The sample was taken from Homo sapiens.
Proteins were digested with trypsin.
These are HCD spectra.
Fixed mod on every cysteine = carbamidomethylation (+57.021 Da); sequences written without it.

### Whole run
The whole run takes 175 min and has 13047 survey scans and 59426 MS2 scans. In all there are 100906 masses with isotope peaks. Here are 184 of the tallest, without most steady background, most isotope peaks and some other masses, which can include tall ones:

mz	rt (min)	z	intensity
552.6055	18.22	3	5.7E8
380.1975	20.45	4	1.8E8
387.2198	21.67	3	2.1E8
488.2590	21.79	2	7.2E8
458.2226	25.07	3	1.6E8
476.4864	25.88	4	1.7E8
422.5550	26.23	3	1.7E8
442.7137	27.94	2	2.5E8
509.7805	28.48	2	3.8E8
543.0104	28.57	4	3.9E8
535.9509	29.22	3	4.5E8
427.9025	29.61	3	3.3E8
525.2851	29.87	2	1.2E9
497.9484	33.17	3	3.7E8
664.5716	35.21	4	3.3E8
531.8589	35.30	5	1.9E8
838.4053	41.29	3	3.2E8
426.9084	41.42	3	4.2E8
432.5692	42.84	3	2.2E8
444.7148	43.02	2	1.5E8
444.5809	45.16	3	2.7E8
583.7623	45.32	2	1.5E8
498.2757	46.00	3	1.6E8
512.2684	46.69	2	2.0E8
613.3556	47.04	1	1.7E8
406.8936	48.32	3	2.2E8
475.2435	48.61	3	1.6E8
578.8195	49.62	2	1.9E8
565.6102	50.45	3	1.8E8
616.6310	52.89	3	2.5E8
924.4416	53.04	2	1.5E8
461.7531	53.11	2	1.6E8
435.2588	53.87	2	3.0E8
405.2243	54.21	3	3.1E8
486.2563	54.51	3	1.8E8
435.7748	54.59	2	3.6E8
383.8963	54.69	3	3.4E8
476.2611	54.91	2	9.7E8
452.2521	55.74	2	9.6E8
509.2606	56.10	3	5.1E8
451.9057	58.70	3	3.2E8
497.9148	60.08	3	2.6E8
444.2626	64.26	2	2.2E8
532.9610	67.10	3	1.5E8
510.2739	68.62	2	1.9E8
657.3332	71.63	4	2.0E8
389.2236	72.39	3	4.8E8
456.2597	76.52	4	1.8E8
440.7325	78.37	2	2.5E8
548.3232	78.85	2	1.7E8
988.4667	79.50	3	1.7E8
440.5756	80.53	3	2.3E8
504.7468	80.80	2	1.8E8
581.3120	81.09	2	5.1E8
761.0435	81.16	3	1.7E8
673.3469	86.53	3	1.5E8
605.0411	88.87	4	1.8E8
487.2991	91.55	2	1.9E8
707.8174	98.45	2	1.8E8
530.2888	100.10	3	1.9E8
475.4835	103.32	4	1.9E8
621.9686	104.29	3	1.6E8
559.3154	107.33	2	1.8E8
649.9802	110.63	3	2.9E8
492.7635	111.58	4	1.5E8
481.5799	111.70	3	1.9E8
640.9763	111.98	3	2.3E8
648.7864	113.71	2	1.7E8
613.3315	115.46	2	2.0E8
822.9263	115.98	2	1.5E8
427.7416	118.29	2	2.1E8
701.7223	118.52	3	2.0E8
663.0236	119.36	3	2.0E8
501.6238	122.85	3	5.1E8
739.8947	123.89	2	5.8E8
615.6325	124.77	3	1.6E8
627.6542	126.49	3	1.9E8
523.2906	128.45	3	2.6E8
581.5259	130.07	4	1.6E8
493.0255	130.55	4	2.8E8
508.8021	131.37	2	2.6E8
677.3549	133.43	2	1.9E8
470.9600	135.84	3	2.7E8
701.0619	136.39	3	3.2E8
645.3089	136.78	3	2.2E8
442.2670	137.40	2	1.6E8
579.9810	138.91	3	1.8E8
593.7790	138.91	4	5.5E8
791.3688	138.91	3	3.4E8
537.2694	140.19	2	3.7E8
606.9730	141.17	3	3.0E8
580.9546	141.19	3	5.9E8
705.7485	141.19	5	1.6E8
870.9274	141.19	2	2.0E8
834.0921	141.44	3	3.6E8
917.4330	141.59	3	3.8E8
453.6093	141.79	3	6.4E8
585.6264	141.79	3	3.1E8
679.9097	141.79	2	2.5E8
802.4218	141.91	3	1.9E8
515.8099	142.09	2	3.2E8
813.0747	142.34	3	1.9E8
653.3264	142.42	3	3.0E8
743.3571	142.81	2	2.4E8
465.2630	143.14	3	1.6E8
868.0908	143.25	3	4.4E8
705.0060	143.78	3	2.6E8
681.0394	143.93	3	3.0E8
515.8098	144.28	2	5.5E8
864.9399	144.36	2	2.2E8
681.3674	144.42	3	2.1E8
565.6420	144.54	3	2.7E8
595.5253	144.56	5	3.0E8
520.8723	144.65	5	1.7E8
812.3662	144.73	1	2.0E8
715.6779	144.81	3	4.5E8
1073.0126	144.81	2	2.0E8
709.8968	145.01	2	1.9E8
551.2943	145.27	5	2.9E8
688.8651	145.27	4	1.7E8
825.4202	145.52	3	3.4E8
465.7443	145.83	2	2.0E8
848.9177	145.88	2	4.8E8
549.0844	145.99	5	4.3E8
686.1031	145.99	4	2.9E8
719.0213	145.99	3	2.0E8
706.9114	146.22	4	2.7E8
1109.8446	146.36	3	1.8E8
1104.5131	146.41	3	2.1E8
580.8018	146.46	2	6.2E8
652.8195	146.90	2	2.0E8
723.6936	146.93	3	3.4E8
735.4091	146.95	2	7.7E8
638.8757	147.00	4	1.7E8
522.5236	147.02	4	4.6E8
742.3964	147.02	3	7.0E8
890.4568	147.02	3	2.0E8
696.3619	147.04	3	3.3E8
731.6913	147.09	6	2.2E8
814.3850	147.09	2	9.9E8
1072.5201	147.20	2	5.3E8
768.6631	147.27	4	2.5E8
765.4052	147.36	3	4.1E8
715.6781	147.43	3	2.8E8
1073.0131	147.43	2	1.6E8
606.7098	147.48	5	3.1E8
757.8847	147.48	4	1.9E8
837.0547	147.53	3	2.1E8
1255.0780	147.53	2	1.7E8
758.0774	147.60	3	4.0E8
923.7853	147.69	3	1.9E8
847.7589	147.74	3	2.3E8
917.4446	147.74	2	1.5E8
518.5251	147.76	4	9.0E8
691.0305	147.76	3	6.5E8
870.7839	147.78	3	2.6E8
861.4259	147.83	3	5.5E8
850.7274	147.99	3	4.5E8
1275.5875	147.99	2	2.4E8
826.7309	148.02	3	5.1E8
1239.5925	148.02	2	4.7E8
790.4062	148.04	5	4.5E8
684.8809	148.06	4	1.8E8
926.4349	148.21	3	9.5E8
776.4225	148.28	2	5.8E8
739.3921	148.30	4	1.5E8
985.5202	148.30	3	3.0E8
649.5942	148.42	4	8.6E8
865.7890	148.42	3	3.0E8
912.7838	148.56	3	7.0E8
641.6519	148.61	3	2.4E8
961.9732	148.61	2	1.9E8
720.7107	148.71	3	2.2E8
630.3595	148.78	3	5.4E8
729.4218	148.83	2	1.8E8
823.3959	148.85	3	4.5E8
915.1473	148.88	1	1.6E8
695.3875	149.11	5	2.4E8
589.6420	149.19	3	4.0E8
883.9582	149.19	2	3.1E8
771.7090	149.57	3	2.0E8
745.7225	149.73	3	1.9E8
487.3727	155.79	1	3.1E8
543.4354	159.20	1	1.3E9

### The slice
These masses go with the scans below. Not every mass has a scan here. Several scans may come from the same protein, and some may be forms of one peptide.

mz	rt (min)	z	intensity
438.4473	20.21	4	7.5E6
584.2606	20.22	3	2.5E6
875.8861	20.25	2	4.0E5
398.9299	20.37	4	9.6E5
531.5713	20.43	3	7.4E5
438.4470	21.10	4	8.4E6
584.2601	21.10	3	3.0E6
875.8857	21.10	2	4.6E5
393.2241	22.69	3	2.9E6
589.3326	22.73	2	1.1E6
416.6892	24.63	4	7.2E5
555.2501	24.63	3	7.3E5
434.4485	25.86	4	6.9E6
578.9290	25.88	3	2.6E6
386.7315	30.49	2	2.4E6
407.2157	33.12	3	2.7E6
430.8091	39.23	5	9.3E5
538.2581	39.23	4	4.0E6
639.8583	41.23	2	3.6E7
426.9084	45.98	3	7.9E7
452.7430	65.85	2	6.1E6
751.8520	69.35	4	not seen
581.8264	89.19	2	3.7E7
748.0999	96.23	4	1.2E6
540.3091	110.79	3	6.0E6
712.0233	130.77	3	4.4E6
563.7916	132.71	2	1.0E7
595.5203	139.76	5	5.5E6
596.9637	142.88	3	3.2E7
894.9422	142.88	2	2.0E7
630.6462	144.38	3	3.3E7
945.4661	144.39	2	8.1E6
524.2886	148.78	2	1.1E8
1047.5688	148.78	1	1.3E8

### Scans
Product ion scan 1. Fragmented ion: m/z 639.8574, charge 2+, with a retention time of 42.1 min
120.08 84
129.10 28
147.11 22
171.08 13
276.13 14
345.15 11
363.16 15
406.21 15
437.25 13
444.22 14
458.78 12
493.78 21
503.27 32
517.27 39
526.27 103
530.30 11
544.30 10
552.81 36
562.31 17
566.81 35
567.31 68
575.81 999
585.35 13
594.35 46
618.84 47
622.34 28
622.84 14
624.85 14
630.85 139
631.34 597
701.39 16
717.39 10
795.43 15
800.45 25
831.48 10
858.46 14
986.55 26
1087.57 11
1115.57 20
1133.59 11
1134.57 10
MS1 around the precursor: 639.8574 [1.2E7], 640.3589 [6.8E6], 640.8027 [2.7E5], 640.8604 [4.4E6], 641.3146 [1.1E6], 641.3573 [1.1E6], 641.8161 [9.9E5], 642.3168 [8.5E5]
Ion assignments:
147.11	y1
406.21	y3
562.31	y4
458.78	y7^2
276.13	b3
363.16	b4
717.39	b7
437.25	b8^2
517.27	b9^2
566.81	b10^2
129.10	y1-H2O
544.30	y4-H2O
701.39	y5-NH3
800.45	y6-NH3
986.55	y8-NH3
493.78	y8-NH3^2
567.31	y9-NH3^2
345.15	b4-H2O
444.22	b5-H2O
1115.57	b10-NH3
630.85	p-H2O^2
631.34	p-NH3^2
120.08	Imm-F
Potential peptides:
1. GAFSVVRRCVK (99%)
From: Calcium/calmodulin-dependent protein kinase type II subunit alpha (CAMK2A, Q9UQM7) (or a close relative)

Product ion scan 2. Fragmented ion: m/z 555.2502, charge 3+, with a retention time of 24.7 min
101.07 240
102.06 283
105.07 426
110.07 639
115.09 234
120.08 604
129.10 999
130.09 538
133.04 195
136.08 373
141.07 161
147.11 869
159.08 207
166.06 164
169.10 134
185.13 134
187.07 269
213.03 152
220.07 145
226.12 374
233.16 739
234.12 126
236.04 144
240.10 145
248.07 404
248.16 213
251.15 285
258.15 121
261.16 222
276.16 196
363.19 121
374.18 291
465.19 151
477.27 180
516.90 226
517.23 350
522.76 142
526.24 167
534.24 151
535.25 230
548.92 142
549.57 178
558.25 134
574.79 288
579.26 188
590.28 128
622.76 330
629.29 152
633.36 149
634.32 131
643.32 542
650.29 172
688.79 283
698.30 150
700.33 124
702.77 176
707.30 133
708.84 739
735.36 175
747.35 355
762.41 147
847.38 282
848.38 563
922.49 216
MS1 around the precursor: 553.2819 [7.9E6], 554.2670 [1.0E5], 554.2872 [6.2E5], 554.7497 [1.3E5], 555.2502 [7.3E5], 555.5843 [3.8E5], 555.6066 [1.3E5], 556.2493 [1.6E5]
Ion assignments:
147.11	y1
535.25	y4
634.32	y5
735.36	y6
574.79	y9^2
643.32	y10^2
708.84	y11^2
526.24	y12^3
248.07	b2
465.19	b7^2
622.76	b10^2
702.77	b11^2
129.10	y1-H2O
130.09	y1-NH3
847.38	y7-NH3
700.33	y11-NH3^2
220.07	a2
549.57	p-NH3^3
101.07	Imm-Q
102.06	Imm-E
110.07	Imm-H
133.04	Imm-C(cam)
Potential peptides:
1. SCMHRQETVDCLK (99%)
From: Calcium/calmodulin-dependent protein kinase type II subunit alpha (CAMK2A, Q9UQM7)

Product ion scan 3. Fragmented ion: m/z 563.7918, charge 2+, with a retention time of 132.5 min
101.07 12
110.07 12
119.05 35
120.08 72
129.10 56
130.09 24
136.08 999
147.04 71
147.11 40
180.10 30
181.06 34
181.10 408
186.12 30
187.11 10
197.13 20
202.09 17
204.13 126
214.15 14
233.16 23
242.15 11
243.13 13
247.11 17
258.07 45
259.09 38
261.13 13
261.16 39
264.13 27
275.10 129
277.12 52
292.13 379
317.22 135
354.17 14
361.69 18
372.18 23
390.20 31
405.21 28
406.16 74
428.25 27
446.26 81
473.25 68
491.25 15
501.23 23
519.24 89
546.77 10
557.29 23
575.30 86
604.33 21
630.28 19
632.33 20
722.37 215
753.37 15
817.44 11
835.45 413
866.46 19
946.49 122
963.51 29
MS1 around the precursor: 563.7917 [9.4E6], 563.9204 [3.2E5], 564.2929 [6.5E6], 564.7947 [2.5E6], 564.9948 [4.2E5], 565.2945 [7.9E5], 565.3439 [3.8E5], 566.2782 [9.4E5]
Ion assignments:
147.11	y1
204.13	y2
317.22	y3
446.26	y4
575.30	y5
722.37	y6
361.69	y6^2
835.45	y7
963.51	y8
292.13	b2
405.21	b3
129.10	y1-H2O
130.09	y1-NH3
186.12	y2-H2O
187.11	y2-NH3
428.25	y4-H2O
557.29	y5-H2O
817.44	y7-H2O
946.49	y8-NH3
473.25	y8-H2O^2
275.10	b2-NH3
264.13	a2
214.15	internal QL-CO
233.16	internal LF-CO
242.15	internal QL
243.13	internal EL
259.09	internal EE
261.16	internal LF
277.12	internal FE
390.20	internal LFE
406.16	internal FEE
519.24	internal LFEE
101.07	Imm-Q
120.08	Imm-F
136.08	Imm-Y
Potential peptides:
1. YQLFEELGK (99%)
From: Calcium/calmodulin-dependent protein kinase type II subunit alpha (CAMK2A, Q9UQM7) (or a close relative)

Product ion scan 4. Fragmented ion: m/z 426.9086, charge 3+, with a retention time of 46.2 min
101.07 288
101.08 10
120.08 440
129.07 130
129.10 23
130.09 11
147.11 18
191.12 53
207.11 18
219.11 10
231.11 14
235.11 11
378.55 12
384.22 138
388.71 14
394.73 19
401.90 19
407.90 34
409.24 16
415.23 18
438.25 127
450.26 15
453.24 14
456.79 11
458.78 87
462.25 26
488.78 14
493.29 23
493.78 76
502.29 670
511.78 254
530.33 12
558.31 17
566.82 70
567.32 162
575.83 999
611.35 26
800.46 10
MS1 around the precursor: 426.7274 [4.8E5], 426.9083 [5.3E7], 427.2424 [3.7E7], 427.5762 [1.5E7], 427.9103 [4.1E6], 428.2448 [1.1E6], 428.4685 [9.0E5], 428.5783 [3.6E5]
Ion assignments:
147.11	y1
409.24	y6^2
458.78	y7^2
502.29	y8^2
575.83	y9^2
384.22	y9^3
611.35	y10^2
407.90	y10^3
129.07	b2
129.10	y1-H2O
130.09	y1-NH3
450.26	y7-NH3^2
493.29	y8-H2O^2
493.78	y8-NH3^2
566.82	y9-H2O^2
567.32	y9-NH3^2
101.07	a2
191.12	internal AF-CO
207.11	internal FS-CO
219.11	internal AF
235.11	internal FS
120.08	Imm-F
Potential peptides:
1. GAFSVVRRCVK (99%)
From: Calcium/calmodulin-dependent protein kinase type II subunit alpha (CAMK2A, Q9UQM7) (or a close relative)

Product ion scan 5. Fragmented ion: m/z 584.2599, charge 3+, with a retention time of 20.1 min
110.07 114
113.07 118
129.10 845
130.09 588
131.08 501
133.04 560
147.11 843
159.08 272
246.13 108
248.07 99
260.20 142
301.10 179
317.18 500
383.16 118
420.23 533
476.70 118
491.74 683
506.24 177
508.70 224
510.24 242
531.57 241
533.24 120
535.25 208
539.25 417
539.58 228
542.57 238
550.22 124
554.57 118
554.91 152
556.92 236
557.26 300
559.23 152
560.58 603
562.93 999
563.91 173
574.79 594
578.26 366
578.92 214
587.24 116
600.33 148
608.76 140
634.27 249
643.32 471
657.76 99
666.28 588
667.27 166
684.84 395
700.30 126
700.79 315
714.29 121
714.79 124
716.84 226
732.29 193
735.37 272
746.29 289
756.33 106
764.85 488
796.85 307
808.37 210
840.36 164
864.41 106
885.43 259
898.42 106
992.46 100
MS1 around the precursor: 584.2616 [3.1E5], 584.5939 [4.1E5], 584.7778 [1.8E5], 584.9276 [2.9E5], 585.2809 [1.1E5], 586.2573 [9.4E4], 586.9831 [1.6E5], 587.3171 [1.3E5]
Compared with scan 2, this peptide measures about 87.03 Da heavier. Recurring here: scan 2's y1, y4, y6, y9^2 and y10^2. Moved by the same mass, divided by the ion's charge: that scan's b7^2 to 508.70 (b8^2 here), b10^2 to 666.28 (b11^2 here), b11^2 to 746.29 (b12^2 here).
Ion assignments:
147.11	y1
260.20	y2
420.23	y3
535.25	y4
735.37	y6
864.41	y7
574.79	y9^2
643.32	y10^2
716.84	y11^2
796.85	y12^2
531.57	y12^3
840.36	y13^2
560.58	y13^3
159.08	b2
508.70	b8^2
559.23	b9^2
608.76	b10^2
666.28	b11^2
746.29	b12^2
129.10	y1-H2O
130.09	y1-NH3
684.84	y11-CH4SO^2
764.85	y12-CH4SO^2
808.37	y13-CH4SO^2
301.10	b3-H2O
550.22	b9-H2O^2
657.76	b11-NH3^2
131.08	a2
562.93	p-CH4SO^3
578.26	p-H2O^3
248.07	internal SC
110.07	Imm-H
133.04	Imm-C(cam)
Potential peptides:
1. ASCM[Oxidation]HRQETVDCLK (99%)
From: Calcium/calmodulin-dependent protein kinase type II subunit alpha (CAMK2A, Q9UQM7)

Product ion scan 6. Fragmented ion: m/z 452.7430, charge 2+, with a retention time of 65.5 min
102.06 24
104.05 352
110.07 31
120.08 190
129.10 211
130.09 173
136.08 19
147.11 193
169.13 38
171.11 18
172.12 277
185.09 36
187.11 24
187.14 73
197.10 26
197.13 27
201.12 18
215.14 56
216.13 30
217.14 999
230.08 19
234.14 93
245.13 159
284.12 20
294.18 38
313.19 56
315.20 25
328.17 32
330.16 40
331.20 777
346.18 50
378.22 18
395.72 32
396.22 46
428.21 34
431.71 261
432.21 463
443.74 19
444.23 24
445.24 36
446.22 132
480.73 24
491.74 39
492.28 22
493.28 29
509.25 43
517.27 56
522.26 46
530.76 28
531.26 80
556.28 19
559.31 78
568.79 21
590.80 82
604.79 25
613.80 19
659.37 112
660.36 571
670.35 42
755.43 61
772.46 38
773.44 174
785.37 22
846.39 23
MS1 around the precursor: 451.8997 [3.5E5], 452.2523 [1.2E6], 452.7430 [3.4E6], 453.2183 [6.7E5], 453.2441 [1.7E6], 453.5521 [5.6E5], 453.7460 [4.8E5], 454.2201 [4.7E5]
Ion assignments:
147.11	y1
234.14	y2
331.20	y3
446.22	y4
559.31	y5
660.36	y6
773.44	y7
245.13	b2
346.18	b3
129.10	y1-H2O
130.09	y1-NH3
216.13	y2-H2O
313.19	y3-H2O
428.21	y4-H2O
755.43	y7-H2O
378.22	y7-H2O^2
328.17	b3-H2O
556.28	b5-H2O
217.14	a2
443.74	p-H2O^2
444.23	p-NH3^2
185.09	internal PS
187.14	internal LT-CO
197.13	internal LT-H2O
215.14	internal LT
330.16	internal TIN[Deamidated]
104.05	Imm-M
Potential peptides:
1. MLTIN[Deamidated]PSK (99%)
From: Calcium/calmodulin-dependent protein kinase type II subunit alpha (CAMK2A, Q9UQM7)

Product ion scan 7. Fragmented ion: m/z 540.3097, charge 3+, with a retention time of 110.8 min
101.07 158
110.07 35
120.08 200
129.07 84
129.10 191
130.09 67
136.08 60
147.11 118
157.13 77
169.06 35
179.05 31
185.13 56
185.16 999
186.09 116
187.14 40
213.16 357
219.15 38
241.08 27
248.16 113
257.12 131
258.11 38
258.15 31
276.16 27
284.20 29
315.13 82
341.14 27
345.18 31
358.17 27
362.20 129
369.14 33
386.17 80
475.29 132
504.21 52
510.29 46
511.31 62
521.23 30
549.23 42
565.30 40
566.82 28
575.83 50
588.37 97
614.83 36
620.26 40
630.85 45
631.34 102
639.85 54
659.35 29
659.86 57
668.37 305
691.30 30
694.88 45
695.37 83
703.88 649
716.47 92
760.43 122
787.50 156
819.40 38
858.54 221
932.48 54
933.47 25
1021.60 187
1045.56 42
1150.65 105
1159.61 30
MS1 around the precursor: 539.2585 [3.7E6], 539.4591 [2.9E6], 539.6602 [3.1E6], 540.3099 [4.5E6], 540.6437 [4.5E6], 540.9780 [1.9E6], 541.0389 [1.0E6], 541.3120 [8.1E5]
Ion assignments:
147.11	y1
248.16	y2
362.20	y3
475.29	y4
588.37	y5
716.47	y6
787.50	y7
858.54	y8
1021.60	y9
511.31	y9^2
1150.65	y10
575.83	y10^2
639.85	y11^2
668.37	y12^2
703.88	y13^2
760.43	y14^2
213.16	b2
284.20	b3
129.10	y1-H2O
130.09	y1-NH3
345.18	y3-NH3
566.82	y10-H2O^2
630.85	y11-H2O^2
631.34	y11-NH3^2
659.86	y12-NH3^2
694.88	y13-H2O^2
695.37	y13-NH3^2
185.16	a2
129.07	internal AG
157.13	internal LA-CO
185.13	internal LA
186.09	internal GQ
257.12	internal AGQ
258.11	internal QE
315.13	internal GQE
386.17	internal AGQE
101.07	Imm-Q
136.08	Imm-Y
Potential peptides:
1. VLAGQEYAAKIINTK (99%)
From: Calcium/calmodulin-dependent protein kinase type II subunit alpha (CAMK2A, Q9UQM7)

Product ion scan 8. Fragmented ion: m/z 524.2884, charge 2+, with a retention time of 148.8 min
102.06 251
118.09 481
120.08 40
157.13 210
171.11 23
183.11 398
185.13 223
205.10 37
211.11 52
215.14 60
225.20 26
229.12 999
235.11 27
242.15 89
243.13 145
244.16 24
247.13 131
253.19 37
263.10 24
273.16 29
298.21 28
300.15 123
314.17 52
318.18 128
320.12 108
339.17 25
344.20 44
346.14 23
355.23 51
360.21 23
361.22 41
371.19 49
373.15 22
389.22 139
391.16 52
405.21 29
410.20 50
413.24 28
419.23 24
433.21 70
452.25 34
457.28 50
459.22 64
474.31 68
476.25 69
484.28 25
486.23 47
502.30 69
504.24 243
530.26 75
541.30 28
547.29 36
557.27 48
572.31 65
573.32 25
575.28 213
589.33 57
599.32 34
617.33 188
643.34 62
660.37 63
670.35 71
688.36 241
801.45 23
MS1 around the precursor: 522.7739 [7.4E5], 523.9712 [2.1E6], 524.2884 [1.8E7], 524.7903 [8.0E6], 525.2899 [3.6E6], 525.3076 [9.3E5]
Ion assignments:
118.09	y1
247.13	y2
360.21	y3
185.13	b2
300.15	b3
504.24	b5
617.33	b6
688.36	b7
801.45	b8
229.12	y2-H2O
413.24	y4-H2O
486.23	b5-H2O
599.32	b6-H2O
670.35	b7-H2O
157.13	a2
476.25	a5
589.33	a6
660.37	a7
171.11	internal GL
205.10	internal FG
215.14	internal IE-CO
235.11	internal DF-CO
242.15	internal GLA
243.13	internal IE
263.10	internal DF
298.21	internal LAI
314.17	internal AIE
318.18	internal FGL
320.12	internal DFG
355.23	internal GLAI
389.22	internal FGLA
391.16	internal ADFG
433.21	internal DFGL
102.06	Imm-E
120.08	Imm-F
Potential peptides:
1. LADFGLAIEV (99%)
From: Calcium/calmodulin-dependent protein kinase type II subunit alpha (CAMK2A, Q9UQM7) (or a close relative)

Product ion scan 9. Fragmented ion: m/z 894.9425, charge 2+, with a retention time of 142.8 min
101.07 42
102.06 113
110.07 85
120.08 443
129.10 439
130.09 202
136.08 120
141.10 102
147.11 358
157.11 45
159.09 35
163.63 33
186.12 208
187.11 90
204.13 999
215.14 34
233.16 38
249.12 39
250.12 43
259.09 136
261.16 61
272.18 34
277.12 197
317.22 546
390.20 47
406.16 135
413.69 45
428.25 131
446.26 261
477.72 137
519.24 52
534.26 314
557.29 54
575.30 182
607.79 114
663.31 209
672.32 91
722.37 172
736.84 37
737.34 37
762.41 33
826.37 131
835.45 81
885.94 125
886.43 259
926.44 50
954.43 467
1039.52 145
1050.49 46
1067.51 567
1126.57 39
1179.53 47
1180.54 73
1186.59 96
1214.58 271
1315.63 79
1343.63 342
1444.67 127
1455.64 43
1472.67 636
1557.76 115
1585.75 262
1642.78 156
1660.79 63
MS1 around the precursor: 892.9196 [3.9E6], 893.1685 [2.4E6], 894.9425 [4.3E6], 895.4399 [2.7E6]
Compared with scan 3, the neutral mass is about 662.30 Da heavier. Shared peaks include that scan's y1, y2, y3, y4, y5, y6 and y7. Shifted by that mass: scan 3's b2 to 954.43 (b7 here), b3 to 1067.51 (b8 here).
Ion assignments:
147.11	y1
204.13	y2
317.22	y3
446.26	y4
575.30	y5
722.37	y6
835.45	y7
1126.57	y9
534.26	b4
663.31	b5
826.37	b6
954.43	b7
477.72	b7^2
1067.51	b8
1214.58	b9
607.79	b9^2
1343.63	b10
672.32	b10^2
1472.67	b11
736.84	b11^2
1585.75	b12
1642.78	b13
129.10	y1-H2O
130.09	y1-NH3
186.12	y2-H2O
187.11	y2-NH3
428.25	y4-H2O
557.29	y5-H2O
1050.49	b8-NH3
1455.64	b11-NH3
926.44	a7
1039.52	a8
1186.59	a9
1315.63	a10
1444.67	a11
1557.76	a12
885.94	p-H2O^2
886.43	p-NH3^2
233.16	internal LF-CO
249.12	internal FT
259.09	internal EE
261.16	internal LF
277.12	internal FE
390.20	internal LFE
406.16	internal FEE
519.24	internal LFEE
101.07	Imm-Q
102.06	Imm-E
120.08	Imm-F
136.08	Imm-Y
737.34	b11^2+i
Potential peptides:
1. RFTEEYQLFEELGK (99%)
From: Calcium/calmodulin-dependent protein kinase type II subunit alpha (CAMK2A, Q9UQM7)

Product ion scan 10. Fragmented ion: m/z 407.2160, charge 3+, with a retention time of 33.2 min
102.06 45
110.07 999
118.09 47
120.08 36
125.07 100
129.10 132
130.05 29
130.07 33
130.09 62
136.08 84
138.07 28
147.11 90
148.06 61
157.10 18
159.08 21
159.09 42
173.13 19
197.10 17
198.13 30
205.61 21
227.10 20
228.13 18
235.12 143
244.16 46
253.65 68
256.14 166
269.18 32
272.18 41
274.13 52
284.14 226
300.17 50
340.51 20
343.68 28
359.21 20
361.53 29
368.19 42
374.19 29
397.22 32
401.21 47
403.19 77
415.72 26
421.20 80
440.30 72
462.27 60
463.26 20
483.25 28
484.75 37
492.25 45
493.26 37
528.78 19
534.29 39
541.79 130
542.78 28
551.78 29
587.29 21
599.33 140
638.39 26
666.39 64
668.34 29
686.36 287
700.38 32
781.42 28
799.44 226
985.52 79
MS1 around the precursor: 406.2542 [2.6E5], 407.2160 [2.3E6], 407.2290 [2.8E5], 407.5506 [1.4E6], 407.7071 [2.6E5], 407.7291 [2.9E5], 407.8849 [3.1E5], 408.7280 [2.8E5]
Ion assignments:
118.09	y1
462.27	y4
599.33	y5
300.17	y5^2
686.36	y6
343.68	y6^2
799.44	y7
985.52	y8
493.26	y8^2
541.79	y9^2
361.53	y9^3
235.12	b2
421.20	b3
534.29	b4
551.78	b9^2
484.75	y8-NH3^2
403.19	b3-H2O
492.25	b8-H2O^2
542.78	b9-H2O^2
401.21	p-H2O^3
256.14	internal PW-CO
284.14	internal PW
397.22	internal PWI
110.07	Imm-H
159.09	Imm-W
Potential peptides:
1. HPWISHRSTV (99%)
From: Calcium/calmodulin-dependent protein kinase type II subunit alpha (CAMK2A, Q9UQM7)

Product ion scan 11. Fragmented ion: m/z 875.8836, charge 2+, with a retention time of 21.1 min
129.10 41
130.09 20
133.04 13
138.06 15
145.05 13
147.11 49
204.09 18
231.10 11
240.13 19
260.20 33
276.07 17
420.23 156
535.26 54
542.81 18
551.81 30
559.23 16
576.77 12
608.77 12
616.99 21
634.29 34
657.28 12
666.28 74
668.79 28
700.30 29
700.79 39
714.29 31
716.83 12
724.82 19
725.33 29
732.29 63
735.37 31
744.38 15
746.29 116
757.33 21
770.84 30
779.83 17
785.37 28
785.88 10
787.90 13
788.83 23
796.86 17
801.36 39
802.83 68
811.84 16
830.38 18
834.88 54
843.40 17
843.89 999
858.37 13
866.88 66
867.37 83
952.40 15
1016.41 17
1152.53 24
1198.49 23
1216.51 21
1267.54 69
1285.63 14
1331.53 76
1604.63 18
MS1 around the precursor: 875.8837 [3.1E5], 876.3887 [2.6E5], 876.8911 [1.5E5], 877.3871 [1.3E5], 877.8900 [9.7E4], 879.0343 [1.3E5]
The same neutral mass as scan 5, in a different charge state. The peaks in common include scan 5's b12^2, y1, y2, y3, y4, y6, y11^2 and y12^2.
Ion assignments:
147.11	y1
260.20	y2
420.23	y3
535.26	y4
735.37	y6
1285.63	y10
716.83	y11^2
796.86	y12^2
1016.41	b8
559.23	b9^2
1216.51	b10
608.77	b10^2
1331.53	b11
666.28	b11^2
746.29	b12^2
1604.63	b13
802.83	b13^2
129.10	y1-H2O
130.09	y1-NH3
1152.53	b10-CH4SO
1198.49	b10-H2O
1267.54	b11-CH4SO
657.28	b11-H2O^2
843.89	p-CH4SO^2
866.88	p-H2O^2
867.37	p-NH3^2
133.04	Imm-C(cam)
Potential peptides:
1. ASCM[Oxidation]HRQETVDCLK (99%)
From: Calcium/calmodulin-dependent protein kinase type II subunit alpha (CAMK2A, Q9UQM7)

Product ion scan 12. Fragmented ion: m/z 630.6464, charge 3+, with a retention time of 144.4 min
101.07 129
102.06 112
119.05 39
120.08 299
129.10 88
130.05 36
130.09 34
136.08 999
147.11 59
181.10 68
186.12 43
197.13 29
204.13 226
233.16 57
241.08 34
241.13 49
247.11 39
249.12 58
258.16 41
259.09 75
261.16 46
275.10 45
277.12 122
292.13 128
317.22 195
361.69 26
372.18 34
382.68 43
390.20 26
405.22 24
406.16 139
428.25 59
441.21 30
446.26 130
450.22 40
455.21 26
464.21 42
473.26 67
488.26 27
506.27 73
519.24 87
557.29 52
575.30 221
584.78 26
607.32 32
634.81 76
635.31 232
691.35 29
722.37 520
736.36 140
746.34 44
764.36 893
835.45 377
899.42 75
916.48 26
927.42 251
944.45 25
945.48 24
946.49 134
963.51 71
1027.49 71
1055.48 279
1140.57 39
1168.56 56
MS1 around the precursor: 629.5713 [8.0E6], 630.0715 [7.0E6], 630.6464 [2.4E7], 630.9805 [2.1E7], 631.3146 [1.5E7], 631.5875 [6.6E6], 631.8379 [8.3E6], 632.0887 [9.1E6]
Compared with scan 9, this peptide measures about 101.05 Da heavier. Recurring here: that scan's y1, y2, y3, y4, y5, y6 and y7. Shifted by that mass: scan 9's b4 to 635.31 (b5 here), b5 to 764.36 (b6 here), b6 to 927.42 (b7 here), b7 to 1055.48 (b8 here), b8 to 1168.56 (b9 here).
Ion assignments:
147.11	y1
204.13	y2
317.22	y3
446.26	y4
575.30	y5
722.37	y6
361.69	y6^2
835.45	y7
963.51	y8
258.16	b2
405.22	b3
506.27	b4
635.31	b5
764.36	b6
382.68	b6^2
927.42	b7
464.21	b7^2
1055.48	b8
1168.56	b9
584.78	b9^2
129.10	y1-H2O
130.09	y1-NH3
186.12	y2-H2O
428.25	y4-H2O
557.29	y5-H2O
946.49	y8-NH3
473.26	y8-H2O^2
241.13	b2-NH3
488.26	b4-H2O
746.34	b6-H2O
455.21	b7-H2O^2
607.32	a5
736.36	a6
899.42	a7
1027.49	a8
1140.57	a9
233.16	internal LF-CO
241.08	internal EE-H2O
249.12	internal FT
259.09	internal EE
261.16	internal LF
277.12	internal FE
292.13	internal YQ
390.20	internal LFE
406.16	internal FEE
519.24	internal LFEE
101.07	Imm-Q
102.06	Imm-E
120.08	Imm-F
136.08	Imm-Y
Potential peptides:
1. TRFTEEYQLFEELGK (99%)
From: Calcium/calmodulin-dependent protein kinase type II subunit alpha (CAMK2A, Q9UQM7)

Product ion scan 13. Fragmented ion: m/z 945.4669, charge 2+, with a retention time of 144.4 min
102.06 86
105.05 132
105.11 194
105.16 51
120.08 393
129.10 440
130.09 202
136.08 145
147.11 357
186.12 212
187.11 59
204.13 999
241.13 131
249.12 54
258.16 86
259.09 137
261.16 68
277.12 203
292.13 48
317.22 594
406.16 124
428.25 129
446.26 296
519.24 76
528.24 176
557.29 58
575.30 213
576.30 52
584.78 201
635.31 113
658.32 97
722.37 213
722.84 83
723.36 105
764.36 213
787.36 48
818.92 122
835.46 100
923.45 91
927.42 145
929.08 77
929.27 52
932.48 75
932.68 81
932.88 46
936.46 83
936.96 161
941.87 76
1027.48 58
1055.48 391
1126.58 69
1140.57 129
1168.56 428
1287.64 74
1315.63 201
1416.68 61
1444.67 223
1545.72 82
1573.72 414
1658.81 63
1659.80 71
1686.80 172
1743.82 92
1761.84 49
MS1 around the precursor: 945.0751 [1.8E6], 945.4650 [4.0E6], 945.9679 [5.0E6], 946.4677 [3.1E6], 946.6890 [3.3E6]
Same neutral mass as scan 12, in a different charge state and at about the same time. Shared peaks include that scan's b9^2, y1, y2, y3, y4, y5, y6 and y7.
Ion assignments:
147.11	y1
204.13	y2
317.22	y3
446.26	y4
575.30	y5
722.37	y6
835.46	y7
1126.58	y9
258.16	b2
635.31	b5
764.36	b6
927.42	b7
1055.48	b8
528.24	b8^2
1168.56	b9
584.78	b9^2
1315.63	b10
658.32	b10^2
1444.67	b11
722.84	b11^2
1573.72	b12
787.36	b12^2
1686.80	b13
1743.82	b14
129.10	y1-H2O
130.09	y1-NH3
186.12	y2-H2O
187.11	y2-NH3
428.25	y4-H2O
557.29	y5-H2O
241.13	b2-NH3
519.24	b8-H2O^2
1027.48	a8
1140.57	a9
1287.64	a10
1416.68	a11
1545.72	a12
1658.81	a13
936.46	p-H2O^2
249.12	internal FT
259.09	internal EE
261.16	internal LF
277.12	internal FE
292.13	internal YQ
406.16	internal FEE
102.06	Imm-E
120.08	Imm-F
136.08	Imm-Y
936.96	p-H2O^2+i
1659.80	a13+i
Potential peptides:
1. TRFTEEYQLFEELGK (99%)
From: Calcium/calmodulin-dependent protein kinase type II subunit alpha (CAMK2A, Q9UQM7)

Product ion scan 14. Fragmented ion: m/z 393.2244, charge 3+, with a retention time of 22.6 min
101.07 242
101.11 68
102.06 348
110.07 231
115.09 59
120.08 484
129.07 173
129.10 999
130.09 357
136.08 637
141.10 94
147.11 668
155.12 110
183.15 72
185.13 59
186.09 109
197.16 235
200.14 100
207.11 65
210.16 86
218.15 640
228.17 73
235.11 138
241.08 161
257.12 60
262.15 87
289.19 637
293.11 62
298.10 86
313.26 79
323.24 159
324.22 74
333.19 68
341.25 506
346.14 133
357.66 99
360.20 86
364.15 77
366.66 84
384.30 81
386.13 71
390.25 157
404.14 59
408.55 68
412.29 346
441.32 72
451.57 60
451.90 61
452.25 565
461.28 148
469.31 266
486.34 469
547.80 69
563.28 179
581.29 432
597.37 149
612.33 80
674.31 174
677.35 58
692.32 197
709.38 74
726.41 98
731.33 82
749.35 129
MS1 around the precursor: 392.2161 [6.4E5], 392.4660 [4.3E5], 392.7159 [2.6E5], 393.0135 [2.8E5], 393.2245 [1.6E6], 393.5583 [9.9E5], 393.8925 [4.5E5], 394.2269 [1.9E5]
Ion assignments:
147.11	y1
218.15	y2
289.19	y3
452.25	y4
581.29	y5
228.17	b2
341.25	b3
412.29	b4
469.31	b5
597.37	b6
726.41	b7
129.10	y1-H2O
130.09	y1-NH3
200.14	y2-H2O
563.28	y5-H2O
692.32	y6-NH3
749.35	y7-NH3
210.16	b2-H2O
323.24	b3-H2O
324.22	b3-NH3
101.11	a1
313.26	a3
384.30	a4
441.32	a5
129.07	internal AG
185.13	internal LA
186.09	internal GQ
207.11	internal YA-CO
235.11	internal YA
257.12	internal AGQ
293.11	internal EY
346.14	internal EYA-H2O
364.15	internal EYA
101.07	Imm-Q
102.06	Imm-E
136.08	Imm-Y
Potential peptides:
1. KVLAGQEYAAK (99%)
From: Calcium/calmodulin-dependent protein kinase type II subunit alpha (CAMK2A, Q9UQM7)

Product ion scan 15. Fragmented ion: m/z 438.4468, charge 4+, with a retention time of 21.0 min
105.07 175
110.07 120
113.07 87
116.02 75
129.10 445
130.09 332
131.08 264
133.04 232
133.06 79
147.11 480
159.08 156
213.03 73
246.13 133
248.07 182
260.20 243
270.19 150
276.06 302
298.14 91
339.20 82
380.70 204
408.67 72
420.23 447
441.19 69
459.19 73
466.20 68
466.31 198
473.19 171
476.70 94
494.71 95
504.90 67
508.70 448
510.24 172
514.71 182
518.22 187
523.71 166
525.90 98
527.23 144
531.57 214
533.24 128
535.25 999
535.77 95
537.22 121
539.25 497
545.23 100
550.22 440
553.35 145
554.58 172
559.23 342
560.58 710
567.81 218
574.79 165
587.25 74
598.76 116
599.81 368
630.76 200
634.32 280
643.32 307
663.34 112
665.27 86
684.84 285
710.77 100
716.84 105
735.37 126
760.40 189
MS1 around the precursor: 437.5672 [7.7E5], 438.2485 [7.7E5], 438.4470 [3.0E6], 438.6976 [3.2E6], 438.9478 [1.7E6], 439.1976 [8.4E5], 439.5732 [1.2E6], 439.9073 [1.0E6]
Same neutral mass as scan 5, at another charge. Recurring here: that scan's y3, y4, y6, y9^2, y10^2, y11^2, y12^3 and y13^3.
Ion assignments:
147.11	y1
260.20	y2
420.23	y3
535.25	y4
634.32	y5
735.37	y6
574.79	y9^2
643.32	y10^2
716.84	y11^2
531.57	y12^3
560.58	y13^3
159.08	b2
508.70	b8^2
559.23	b9^2
129.10	y1-H2O
130.09	y1-NH3
518.22	y4-NH3
684.84	y11-CH4SO^2
550.22	b9-H2O^2
131.08	a2
248.07	internal SC
276.06	internal DC
110.07	Imm-H
133.04	Imm-C(cam)
Potential peptides:
1. ASCM[Oxidation]HRQETVDCLK (99%)
From: Calcium/calmodulin-dependent protein kinase type II subunit alpha (CAMK2A, Q9UQM7)

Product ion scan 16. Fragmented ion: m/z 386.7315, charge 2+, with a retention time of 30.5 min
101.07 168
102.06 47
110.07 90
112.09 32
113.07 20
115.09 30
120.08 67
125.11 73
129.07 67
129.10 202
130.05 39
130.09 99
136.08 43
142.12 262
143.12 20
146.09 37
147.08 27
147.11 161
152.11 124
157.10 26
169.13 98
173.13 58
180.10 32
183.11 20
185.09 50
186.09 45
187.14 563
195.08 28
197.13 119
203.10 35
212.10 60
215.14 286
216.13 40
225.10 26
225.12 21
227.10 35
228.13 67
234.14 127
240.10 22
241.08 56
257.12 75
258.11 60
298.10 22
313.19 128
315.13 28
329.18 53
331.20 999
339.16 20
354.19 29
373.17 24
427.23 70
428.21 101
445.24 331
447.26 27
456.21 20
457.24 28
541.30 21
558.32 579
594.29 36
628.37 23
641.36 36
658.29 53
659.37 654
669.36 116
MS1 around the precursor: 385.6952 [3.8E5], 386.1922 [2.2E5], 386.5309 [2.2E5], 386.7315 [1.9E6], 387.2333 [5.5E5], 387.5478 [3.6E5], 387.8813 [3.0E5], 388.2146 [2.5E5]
Compared with scan 6, this peptide measures about 132.02 Da lighter. Recurring here: that scan's y1, y2 and y3.
Ion assignments:
147.11	y1
234.14	y2
331.20	y3
445.24	y4
558.32	y5
659.37	y6
215.14	b2
129.10	y1-H2O
130.09	y1-NH3
216.13	y2-H2O
313.19	y3-H2O
427.23	y4-H2O
428.21	y4-NH3
541.30	y5-NH3
641.36	y6-H2O
197.13	b2-H2O
187.14	a2
157.10	internal PS-CO
185.09	internal PS
212.10	internal NP
228.13	internal IN
329.18	internal TIN
Potential peptides:
1. LTINPSK (99%)
From: Calcium/calmodulin-dependent protein kinase type II subunit alpha (CAMK2A, Q9UQM7)

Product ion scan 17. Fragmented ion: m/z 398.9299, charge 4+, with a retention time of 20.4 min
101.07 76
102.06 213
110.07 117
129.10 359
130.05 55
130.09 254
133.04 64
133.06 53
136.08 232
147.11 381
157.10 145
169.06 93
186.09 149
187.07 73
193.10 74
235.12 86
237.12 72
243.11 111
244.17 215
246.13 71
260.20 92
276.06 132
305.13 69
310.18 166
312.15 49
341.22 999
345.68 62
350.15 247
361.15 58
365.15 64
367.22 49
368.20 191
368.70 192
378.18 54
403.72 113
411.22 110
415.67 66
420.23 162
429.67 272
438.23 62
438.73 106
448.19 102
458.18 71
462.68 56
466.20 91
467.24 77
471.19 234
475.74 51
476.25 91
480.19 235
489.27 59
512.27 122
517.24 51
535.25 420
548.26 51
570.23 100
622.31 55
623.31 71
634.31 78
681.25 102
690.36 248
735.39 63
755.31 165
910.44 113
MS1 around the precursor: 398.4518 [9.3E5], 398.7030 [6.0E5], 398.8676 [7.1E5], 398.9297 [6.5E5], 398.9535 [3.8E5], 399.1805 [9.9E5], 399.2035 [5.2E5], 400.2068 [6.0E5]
Against scan 11, this peptide measures about 158.06 Da lighter. Shared peaks include that scan's y1, y2, y3 and y4. Moved by the same mass, divided by the ion's charge: scan 11's b9^2 to 480.19 (b7^2 here).
Ion assignments:
147.11	y1
260.20	y2
420.23	y3
535.25	y4
365.15	b5^2
429.67	b6^2
480.19	b7^2
129.10	y1-H2O
130.09	y1-NH3
517.24	y4-H2O
471.19	b7-H2O^2
133.04	a1
101.07	Imm-Q
102.06	Imm-E
110.07	Imm-H
Potential peptides:
1. CM[Oxidation]HRQETVDCLK (99%)
From: Calcium/calmodulin-dependent protein kinase type II subunit alpha (CAMK2A, Q9UQM7)

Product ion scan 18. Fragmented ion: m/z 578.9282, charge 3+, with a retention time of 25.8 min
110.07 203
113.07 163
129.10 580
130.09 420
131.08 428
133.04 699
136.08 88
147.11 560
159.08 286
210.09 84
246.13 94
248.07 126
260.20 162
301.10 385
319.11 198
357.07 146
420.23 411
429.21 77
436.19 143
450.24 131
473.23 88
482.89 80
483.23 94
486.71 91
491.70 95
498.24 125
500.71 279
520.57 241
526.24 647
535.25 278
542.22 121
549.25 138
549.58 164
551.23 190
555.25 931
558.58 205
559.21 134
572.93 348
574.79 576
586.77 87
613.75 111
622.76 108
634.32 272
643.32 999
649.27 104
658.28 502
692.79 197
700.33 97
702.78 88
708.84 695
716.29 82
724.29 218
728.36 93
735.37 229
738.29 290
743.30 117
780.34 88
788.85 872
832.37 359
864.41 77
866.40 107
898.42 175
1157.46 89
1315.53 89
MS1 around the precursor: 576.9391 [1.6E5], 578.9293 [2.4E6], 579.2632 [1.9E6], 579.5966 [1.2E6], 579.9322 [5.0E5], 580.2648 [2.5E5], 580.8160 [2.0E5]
Compared with scan 11, the neutral mass is about 15.99 Da lighter. The peaks in common include that scan's y1, y2, y3, y4 and y6. Moved by the same mass, divided by the ion's charge: scan 11's b9^2 to 551.23, b11^2 to 658.28, b12^2 to 738.29, y11^2 to 708.84, y12^2 to 788.85.
Ion assignments:
147.11	y1
260.20	y2
420.23	y3
535.25	y4
634.32	y5
735.37	y6
864.41	y7
574.79	y9^2
643.32	y10^2
708.84	y11^2
788.85	y12^2
526.24	y12^3
832.37	y13^2
555.25	y13^3
159.08	b2
319.11	b3
743.30	b6
436.19	b7^2
500.71	b8^2
551.23	b9^2
658.28	b11^2
738.29	b12^2
129.10	y1-H2O
130.09	y1-NH3
700.33	y11-NH3^2
780.34	y12-NH3^2
301.10	b3-H2O
491.70	b8-H2O^2
542.22	b9-H2O^2
649.27	b11-H2O^2
131.08	a2
572.93	p-H2O^3
248.07	internal SC
110.07	Imm-H
133.04	Imm-C(cam)
Potential peptides:
1. ASCMHRQETVDCLK (99%)
From: Calcium/calmodulin-dependent protein kinase type II subunit alpha (CAMK2A, Q9UQM7)

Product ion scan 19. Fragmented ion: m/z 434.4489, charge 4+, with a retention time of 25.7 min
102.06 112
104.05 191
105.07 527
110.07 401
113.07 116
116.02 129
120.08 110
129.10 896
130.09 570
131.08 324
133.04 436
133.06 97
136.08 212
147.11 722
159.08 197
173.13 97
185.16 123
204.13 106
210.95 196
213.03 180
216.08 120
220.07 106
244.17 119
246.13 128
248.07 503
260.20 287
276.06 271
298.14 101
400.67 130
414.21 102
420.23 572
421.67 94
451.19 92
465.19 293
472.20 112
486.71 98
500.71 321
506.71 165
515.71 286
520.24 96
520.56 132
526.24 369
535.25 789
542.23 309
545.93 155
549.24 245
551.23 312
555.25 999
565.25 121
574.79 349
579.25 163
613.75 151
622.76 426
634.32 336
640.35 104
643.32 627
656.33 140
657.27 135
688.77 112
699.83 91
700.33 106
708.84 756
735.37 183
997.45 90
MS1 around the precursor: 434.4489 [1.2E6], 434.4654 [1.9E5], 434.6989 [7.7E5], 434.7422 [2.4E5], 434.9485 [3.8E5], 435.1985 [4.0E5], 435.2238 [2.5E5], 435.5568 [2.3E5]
Same neutral mass as scan 18, in a different charge state and at about the same time. Recurring here: that scan's y4, y5, y6, y9^2, y10^2, y11^2, y12^3 and y13^3.
Ion assignments:
147.11	y1
260.20	y2
420.23	y3
535.25	y4
634.32	y5
735.37	y6
574.79	y9^2
643.32	y10^2
708.84	y11^2
526.24	y12^3
555.25	y13^3
159.08	b2
500.71	b8^2
551.23	b9^2
129.10	y1-H2O
130.09	y1-NH3
699.83	y11-H2O^2
700.33	y11-NH3^2
542.23	b9-H2O^2
131.08	a2
220.07	internal SC-CO
248.07	internal SC
276.06	internal DC
414.21	internal RQE
102.06	Imm-E
104.05	Imm-M
110.07	Imm-H
133.04	Imm-C(cam)
Potential peptides:
1. ASCMHRQETVDCLK (99%)
From: Calcium/calmodulin-dependent protein kinase type II subunit alpha (CAMK2A, Q9UQM7)

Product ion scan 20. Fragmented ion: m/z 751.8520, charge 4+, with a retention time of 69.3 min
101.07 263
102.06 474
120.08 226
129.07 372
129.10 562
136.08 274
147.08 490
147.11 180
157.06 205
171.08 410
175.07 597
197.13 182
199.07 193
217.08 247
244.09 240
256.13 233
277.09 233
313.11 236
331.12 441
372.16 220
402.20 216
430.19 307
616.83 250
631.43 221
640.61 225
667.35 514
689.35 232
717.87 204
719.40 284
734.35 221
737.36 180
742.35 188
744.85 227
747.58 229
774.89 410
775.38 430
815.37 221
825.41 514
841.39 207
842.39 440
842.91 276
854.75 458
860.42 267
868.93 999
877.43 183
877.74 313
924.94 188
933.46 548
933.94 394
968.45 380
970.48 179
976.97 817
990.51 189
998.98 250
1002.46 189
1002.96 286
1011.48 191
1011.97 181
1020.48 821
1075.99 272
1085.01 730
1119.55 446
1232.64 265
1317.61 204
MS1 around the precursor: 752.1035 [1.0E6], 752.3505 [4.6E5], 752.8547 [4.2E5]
Ion assignments:
147.11	y1
631.43	y5
990.51	y8
1119.55	y9
1232.64	y10
616.83	y10^2
667.35	y11^2
717.87	y12^2
774.89	y13^2
825.41	y14^2
868.93	y15^2
933.46	y16^2
976.97	y17^2
1020.48	y18^2
1085.01	y19^2
175.07	b2
689.35	b7
129.10	y1-H2O
860.42	y15-NH3^2
924.94	y16-NH3^2
968.45	y17-NH3^2
1011.48	y18-H2O^2
1011.97	y18-NH3^2
1075.99	y19-H2O^2
157.06	b2-H2O
244.09	b3-H2O
331.12	b4-H2O
430.19	b5-H2O
147.08	a2
747.58	p-NH3^4
199.07	internal ES-H2O
217.08	internal ES
277.09	internal M[Oxidation]E
402.20	internal SSVQ
101.07	Imm-Q
102.06	Imm-E
Potential peptides:
1. SSSSVQLM[Oxidation]ESSESTNTTIEDEDTKVRK (99%)
From: a variant or close relative of Calcium/calmodulin-dependent protein kinase type II subunit alpha (CAMK2A, Q9UQM7)

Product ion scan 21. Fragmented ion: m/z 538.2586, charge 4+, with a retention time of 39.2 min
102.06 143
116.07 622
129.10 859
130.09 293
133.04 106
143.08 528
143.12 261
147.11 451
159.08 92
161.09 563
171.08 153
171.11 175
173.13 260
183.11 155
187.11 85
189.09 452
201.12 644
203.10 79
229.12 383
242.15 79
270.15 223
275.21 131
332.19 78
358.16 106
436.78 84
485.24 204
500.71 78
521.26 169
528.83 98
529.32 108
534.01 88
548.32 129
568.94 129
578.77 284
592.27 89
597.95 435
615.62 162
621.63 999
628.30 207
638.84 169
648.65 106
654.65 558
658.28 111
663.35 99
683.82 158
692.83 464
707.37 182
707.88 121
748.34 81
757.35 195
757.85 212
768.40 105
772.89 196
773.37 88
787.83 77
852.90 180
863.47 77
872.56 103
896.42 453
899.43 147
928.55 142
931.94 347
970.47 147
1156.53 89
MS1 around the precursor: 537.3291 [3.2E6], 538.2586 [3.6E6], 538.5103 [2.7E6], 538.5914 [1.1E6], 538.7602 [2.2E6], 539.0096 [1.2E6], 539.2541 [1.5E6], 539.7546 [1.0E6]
Ion assignments:
147.11	y1
275.21	y2
548.32	y4
663.35	y5
863.47	y7
638.84	y10^2
707.37	y11^2
772.89	y12^2
852.90	y13^2
568.94	y13^3
896.42	y14^2
597.95	y14^3
931.94	y15^2
621.63	y15^3
654.65	y16^3
189.09	b2
129.10	y1-H2O
130.09	y1-NH3
171.08	b2-H2O
270.15	b3-H2O
161.09	a2
534.01	p-NH3^4
143.12	internal VA-CO
159.08	internal AS
171.11	internal VA
173.13	internal TV-CO
183.11	internal TV-H2O
201.12	internal TV
102.06	Imm-E
133.04	Imm-C(cam)
Potential peptides:
1. STVASCMHRQETVDCLKK (99%)
From: Calcium/calmodulin-dependent protein kinase type II subunit alpha (CAMK2A, Q9UQM7)

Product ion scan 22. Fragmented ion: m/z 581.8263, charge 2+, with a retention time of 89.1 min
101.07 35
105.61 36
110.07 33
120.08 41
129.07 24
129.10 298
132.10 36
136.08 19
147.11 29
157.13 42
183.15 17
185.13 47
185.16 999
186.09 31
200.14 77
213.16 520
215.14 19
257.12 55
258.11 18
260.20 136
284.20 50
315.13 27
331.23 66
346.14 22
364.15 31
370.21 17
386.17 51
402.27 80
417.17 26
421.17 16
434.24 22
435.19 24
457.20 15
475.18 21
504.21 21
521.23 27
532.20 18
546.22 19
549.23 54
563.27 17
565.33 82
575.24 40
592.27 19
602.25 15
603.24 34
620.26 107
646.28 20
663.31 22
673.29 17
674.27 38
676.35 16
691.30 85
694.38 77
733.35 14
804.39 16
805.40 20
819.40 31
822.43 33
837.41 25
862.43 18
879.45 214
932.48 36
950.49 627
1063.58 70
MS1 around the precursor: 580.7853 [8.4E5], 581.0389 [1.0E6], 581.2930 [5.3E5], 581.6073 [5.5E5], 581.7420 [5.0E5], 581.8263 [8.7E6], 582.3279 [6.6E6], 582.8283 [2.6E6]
Against scan 7, this peptide measures about 456.27 Da lighter. The peaks in common include scan 7's b2 and b3. Moved by the same mass: that scan's y5 to 132.10 (y1 here), y6 to 260.20 (y2 here), y7 to 331.23 (y3 here), y8 to 402.27 (y4 here), y9 to 565.33 (y5 here).
Ion assignments:
132.10	y1
260.20	y2
331.23	y3
402.27	y4
565.33	y5
694.38	y6
822.43	y7
879.45	y8
950.49	y9
1063.58	y10
213.16	b2
284.20	b3
805.40	y7-NH3
862.43	y8-NH3
932.48	y9-H2O
185.16	a2
129.07	internal AG
157.13	internal LA-CO
185.13	internal LA
186.09	internal GQ
200.14	internal AK
257.12	internal AGQ
258.11	internal QE
315.13	internal GQE
346.14	internal EYA-H2O
364.15	internal EYA
370.21	internal LAGQ
386.17	internal AGQE
421.17	internal QEY
434.24	internal YAAK
435.19	internal EYAA
101.07	Imm-Q
136.08	Imm-Y
Potential peptides:
1. VLAGQEYAAKI (99%)
From: Calcium/calmodulin-dependent protein kinase type II subunit alpha (CAMK2A, Q9UQM7)

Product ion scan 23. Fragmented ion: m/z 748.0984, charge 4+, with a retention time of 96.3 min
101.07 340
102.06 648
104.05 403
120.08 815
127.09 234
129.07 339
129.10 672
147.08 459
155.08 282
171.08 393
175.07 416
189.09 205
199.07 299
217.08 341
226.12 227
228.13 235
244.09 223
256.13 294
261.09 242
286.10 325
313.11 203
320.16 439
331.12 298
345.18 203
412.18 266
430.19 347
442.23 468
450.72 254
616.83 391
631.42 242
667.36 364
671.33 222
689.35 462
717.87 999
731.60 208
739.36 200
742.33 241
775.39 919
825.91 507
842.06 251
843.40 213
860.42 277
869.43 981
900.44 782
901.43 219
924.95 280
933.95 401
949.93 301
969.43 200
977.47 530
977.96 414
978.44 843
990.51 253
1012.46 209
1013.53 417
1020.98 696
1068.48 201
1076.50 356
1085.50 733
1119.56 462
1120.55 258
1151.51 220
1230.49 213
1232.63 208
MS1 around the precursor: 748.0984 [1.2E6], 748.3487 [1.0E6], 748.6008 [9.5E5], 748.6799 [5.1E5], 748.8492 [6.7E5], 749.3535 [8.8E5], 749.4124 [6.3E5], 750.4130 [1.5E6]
Compared with scan 20, this peptide measures about 15.01 Da lighter. Recurring here: scan 20's b7, y5, y8, y9, y10, y10^2, y11^2 and y12^2.
Ion assignments:
631.42	y5
990.51	y8
1119.56	y9
1232.63	y10
616.83	y10^2
667.36	y11^2
717.87	y12^2
775.39	y13^2
825.91	y14^2
869.43	y15^2
933.95	y16^2
977.47	y17^2
1020.98	y18^2
1085.50	y19^2
175.07	b2
689.35	b7
129.10	y1-H2O
860.42	y15-H2O^2
924.95	y16-H2O^2
1012.46	y18-NH3^2
1076.50	y19-H2O^2
244.09	b3-H2O
331.12	b4-H2O
430.19	b5-H2O
671.33	b7-H2O
147.08	a2
171.08	internal ST-H2O
189.09	internal ST
199.07	internal ES-H2O
217.08	internal ES
228.13	internal VQ
261.09	internal ME
345.18	internal DTK
101.07	Imm-Q
102.06	Imm-E
104.05	Imm-M
Potential peptides:
1. SSSSVQLMESSESTN[Deamidated]TTIEDEDTKVRK (99%)
From: a variant or close relative of Calcium/calmodulin-dependent protein kinase type II subunit alpha (CAMK2A, Q9UQM7)

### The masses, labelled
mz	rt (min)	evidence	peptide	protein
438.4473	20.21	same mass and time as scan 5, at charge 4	ASCM[Oxidation]HRQETVDCLK	CAMK2A
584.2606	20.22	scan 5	ASCM[Oxidation]HRQETVDCLK	CAMK2A
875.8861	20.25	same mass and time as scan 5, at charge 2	ASCM[Oxidation]HRQETVDCLK	CAMK2A
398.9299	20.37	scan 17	CM[Oxidation]HRQETVDCLK	CAMK2A
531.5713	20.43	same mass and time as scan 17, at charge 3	CM[Oxidation]HRQETVDCLK	CAMK2A
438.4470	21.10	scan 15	ASCM[Oxidation]HRQETVDCLK	CAMK2A
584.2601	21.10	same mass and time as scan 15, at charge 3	ASCM[Oxidation]HRQETVDCLK	CAMK2A
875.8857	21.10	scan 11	ASCM[Oxidation]HRQETVDCLK	CAMK2A
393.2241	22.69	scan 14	KVLAGQEYAAK	CAMK2A
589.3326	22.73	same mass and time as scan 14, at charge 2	KVLAGQEYAAK	CAMK2A
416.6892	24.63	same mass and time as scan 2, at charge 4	SCMHRQETVDCLK	CAMK2A
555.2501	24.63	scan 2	SCMHRQETVDCLK	CAMK2A
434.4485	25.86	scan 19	ASCMHRQETVDCLK	CAMK2A
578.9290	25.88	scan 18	ASCMHRQETVDCLK	CAMK2A
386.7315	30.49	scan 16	LTINPSK	CAMK2A
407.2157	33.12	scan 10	HPWISHRSTV	CAMK2A
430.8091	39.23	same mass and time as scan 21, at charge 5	STVASCMHRQETVDCLKK	CAMK2A
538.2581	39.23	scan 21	STVASCMHRQETVDCLKK	CAMK2A
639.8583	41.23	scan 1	GAFSVVRRCVK	CAMK2A (or a close relative)
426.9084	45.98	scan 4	GAFSVVRRCVK	CAMK2A (or a close relative)
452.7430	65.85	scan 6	MLTIN[Deamidated]PSK	CAMK2A
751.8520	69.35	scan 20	SSSSVQLM[Oxidation]ESSESTNTTIEDEDTKVRK	a variant or close relative of CAMK2A
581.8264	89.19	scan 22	VLAGQEYAAKI	CAMK2A
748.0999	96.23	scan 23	SSSSVQLMESSESTN[Deamidated]TTIEDEDTKVRK	a variant or close relative of CAMK2A
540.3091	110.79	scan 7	VLAGQEYAAKIINTK	CAMK2A
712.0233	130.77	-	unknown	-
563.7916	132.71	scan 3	YQLFEELGK	CAMK2A (or a close relative)
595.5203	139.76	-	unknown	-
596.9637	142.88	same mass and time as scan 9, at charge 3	RFTEEYQLFEELGK	CAMK2A
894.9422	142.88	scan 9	RFTEEYQLFEELGK	CAMK2A
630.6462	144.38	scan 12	TRFTEEYQLFEELGK	CAMK2A
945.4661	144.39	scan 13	TRFTEEYQLFEELGK	CAMK2A
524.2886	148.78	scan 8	LADFGLAIEV	CAMK2A (or a close relative)
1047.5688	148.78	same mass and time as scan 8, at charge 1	LADFGLAIEV	CAMK2A (or a close relative)

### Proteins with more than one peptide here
- Scans 1, 2, 3, 4, 5, 6, 7, 8, 9, 10, 11, 12, 13, 14, 15, 16, 17, 18, 19, 20, 21, 22 and 23: 16 peptides of Calcium/calmodulin-dependent protein kinase type II subunit alpha (CAMK2A, Q9UQM7) or of its close relatives.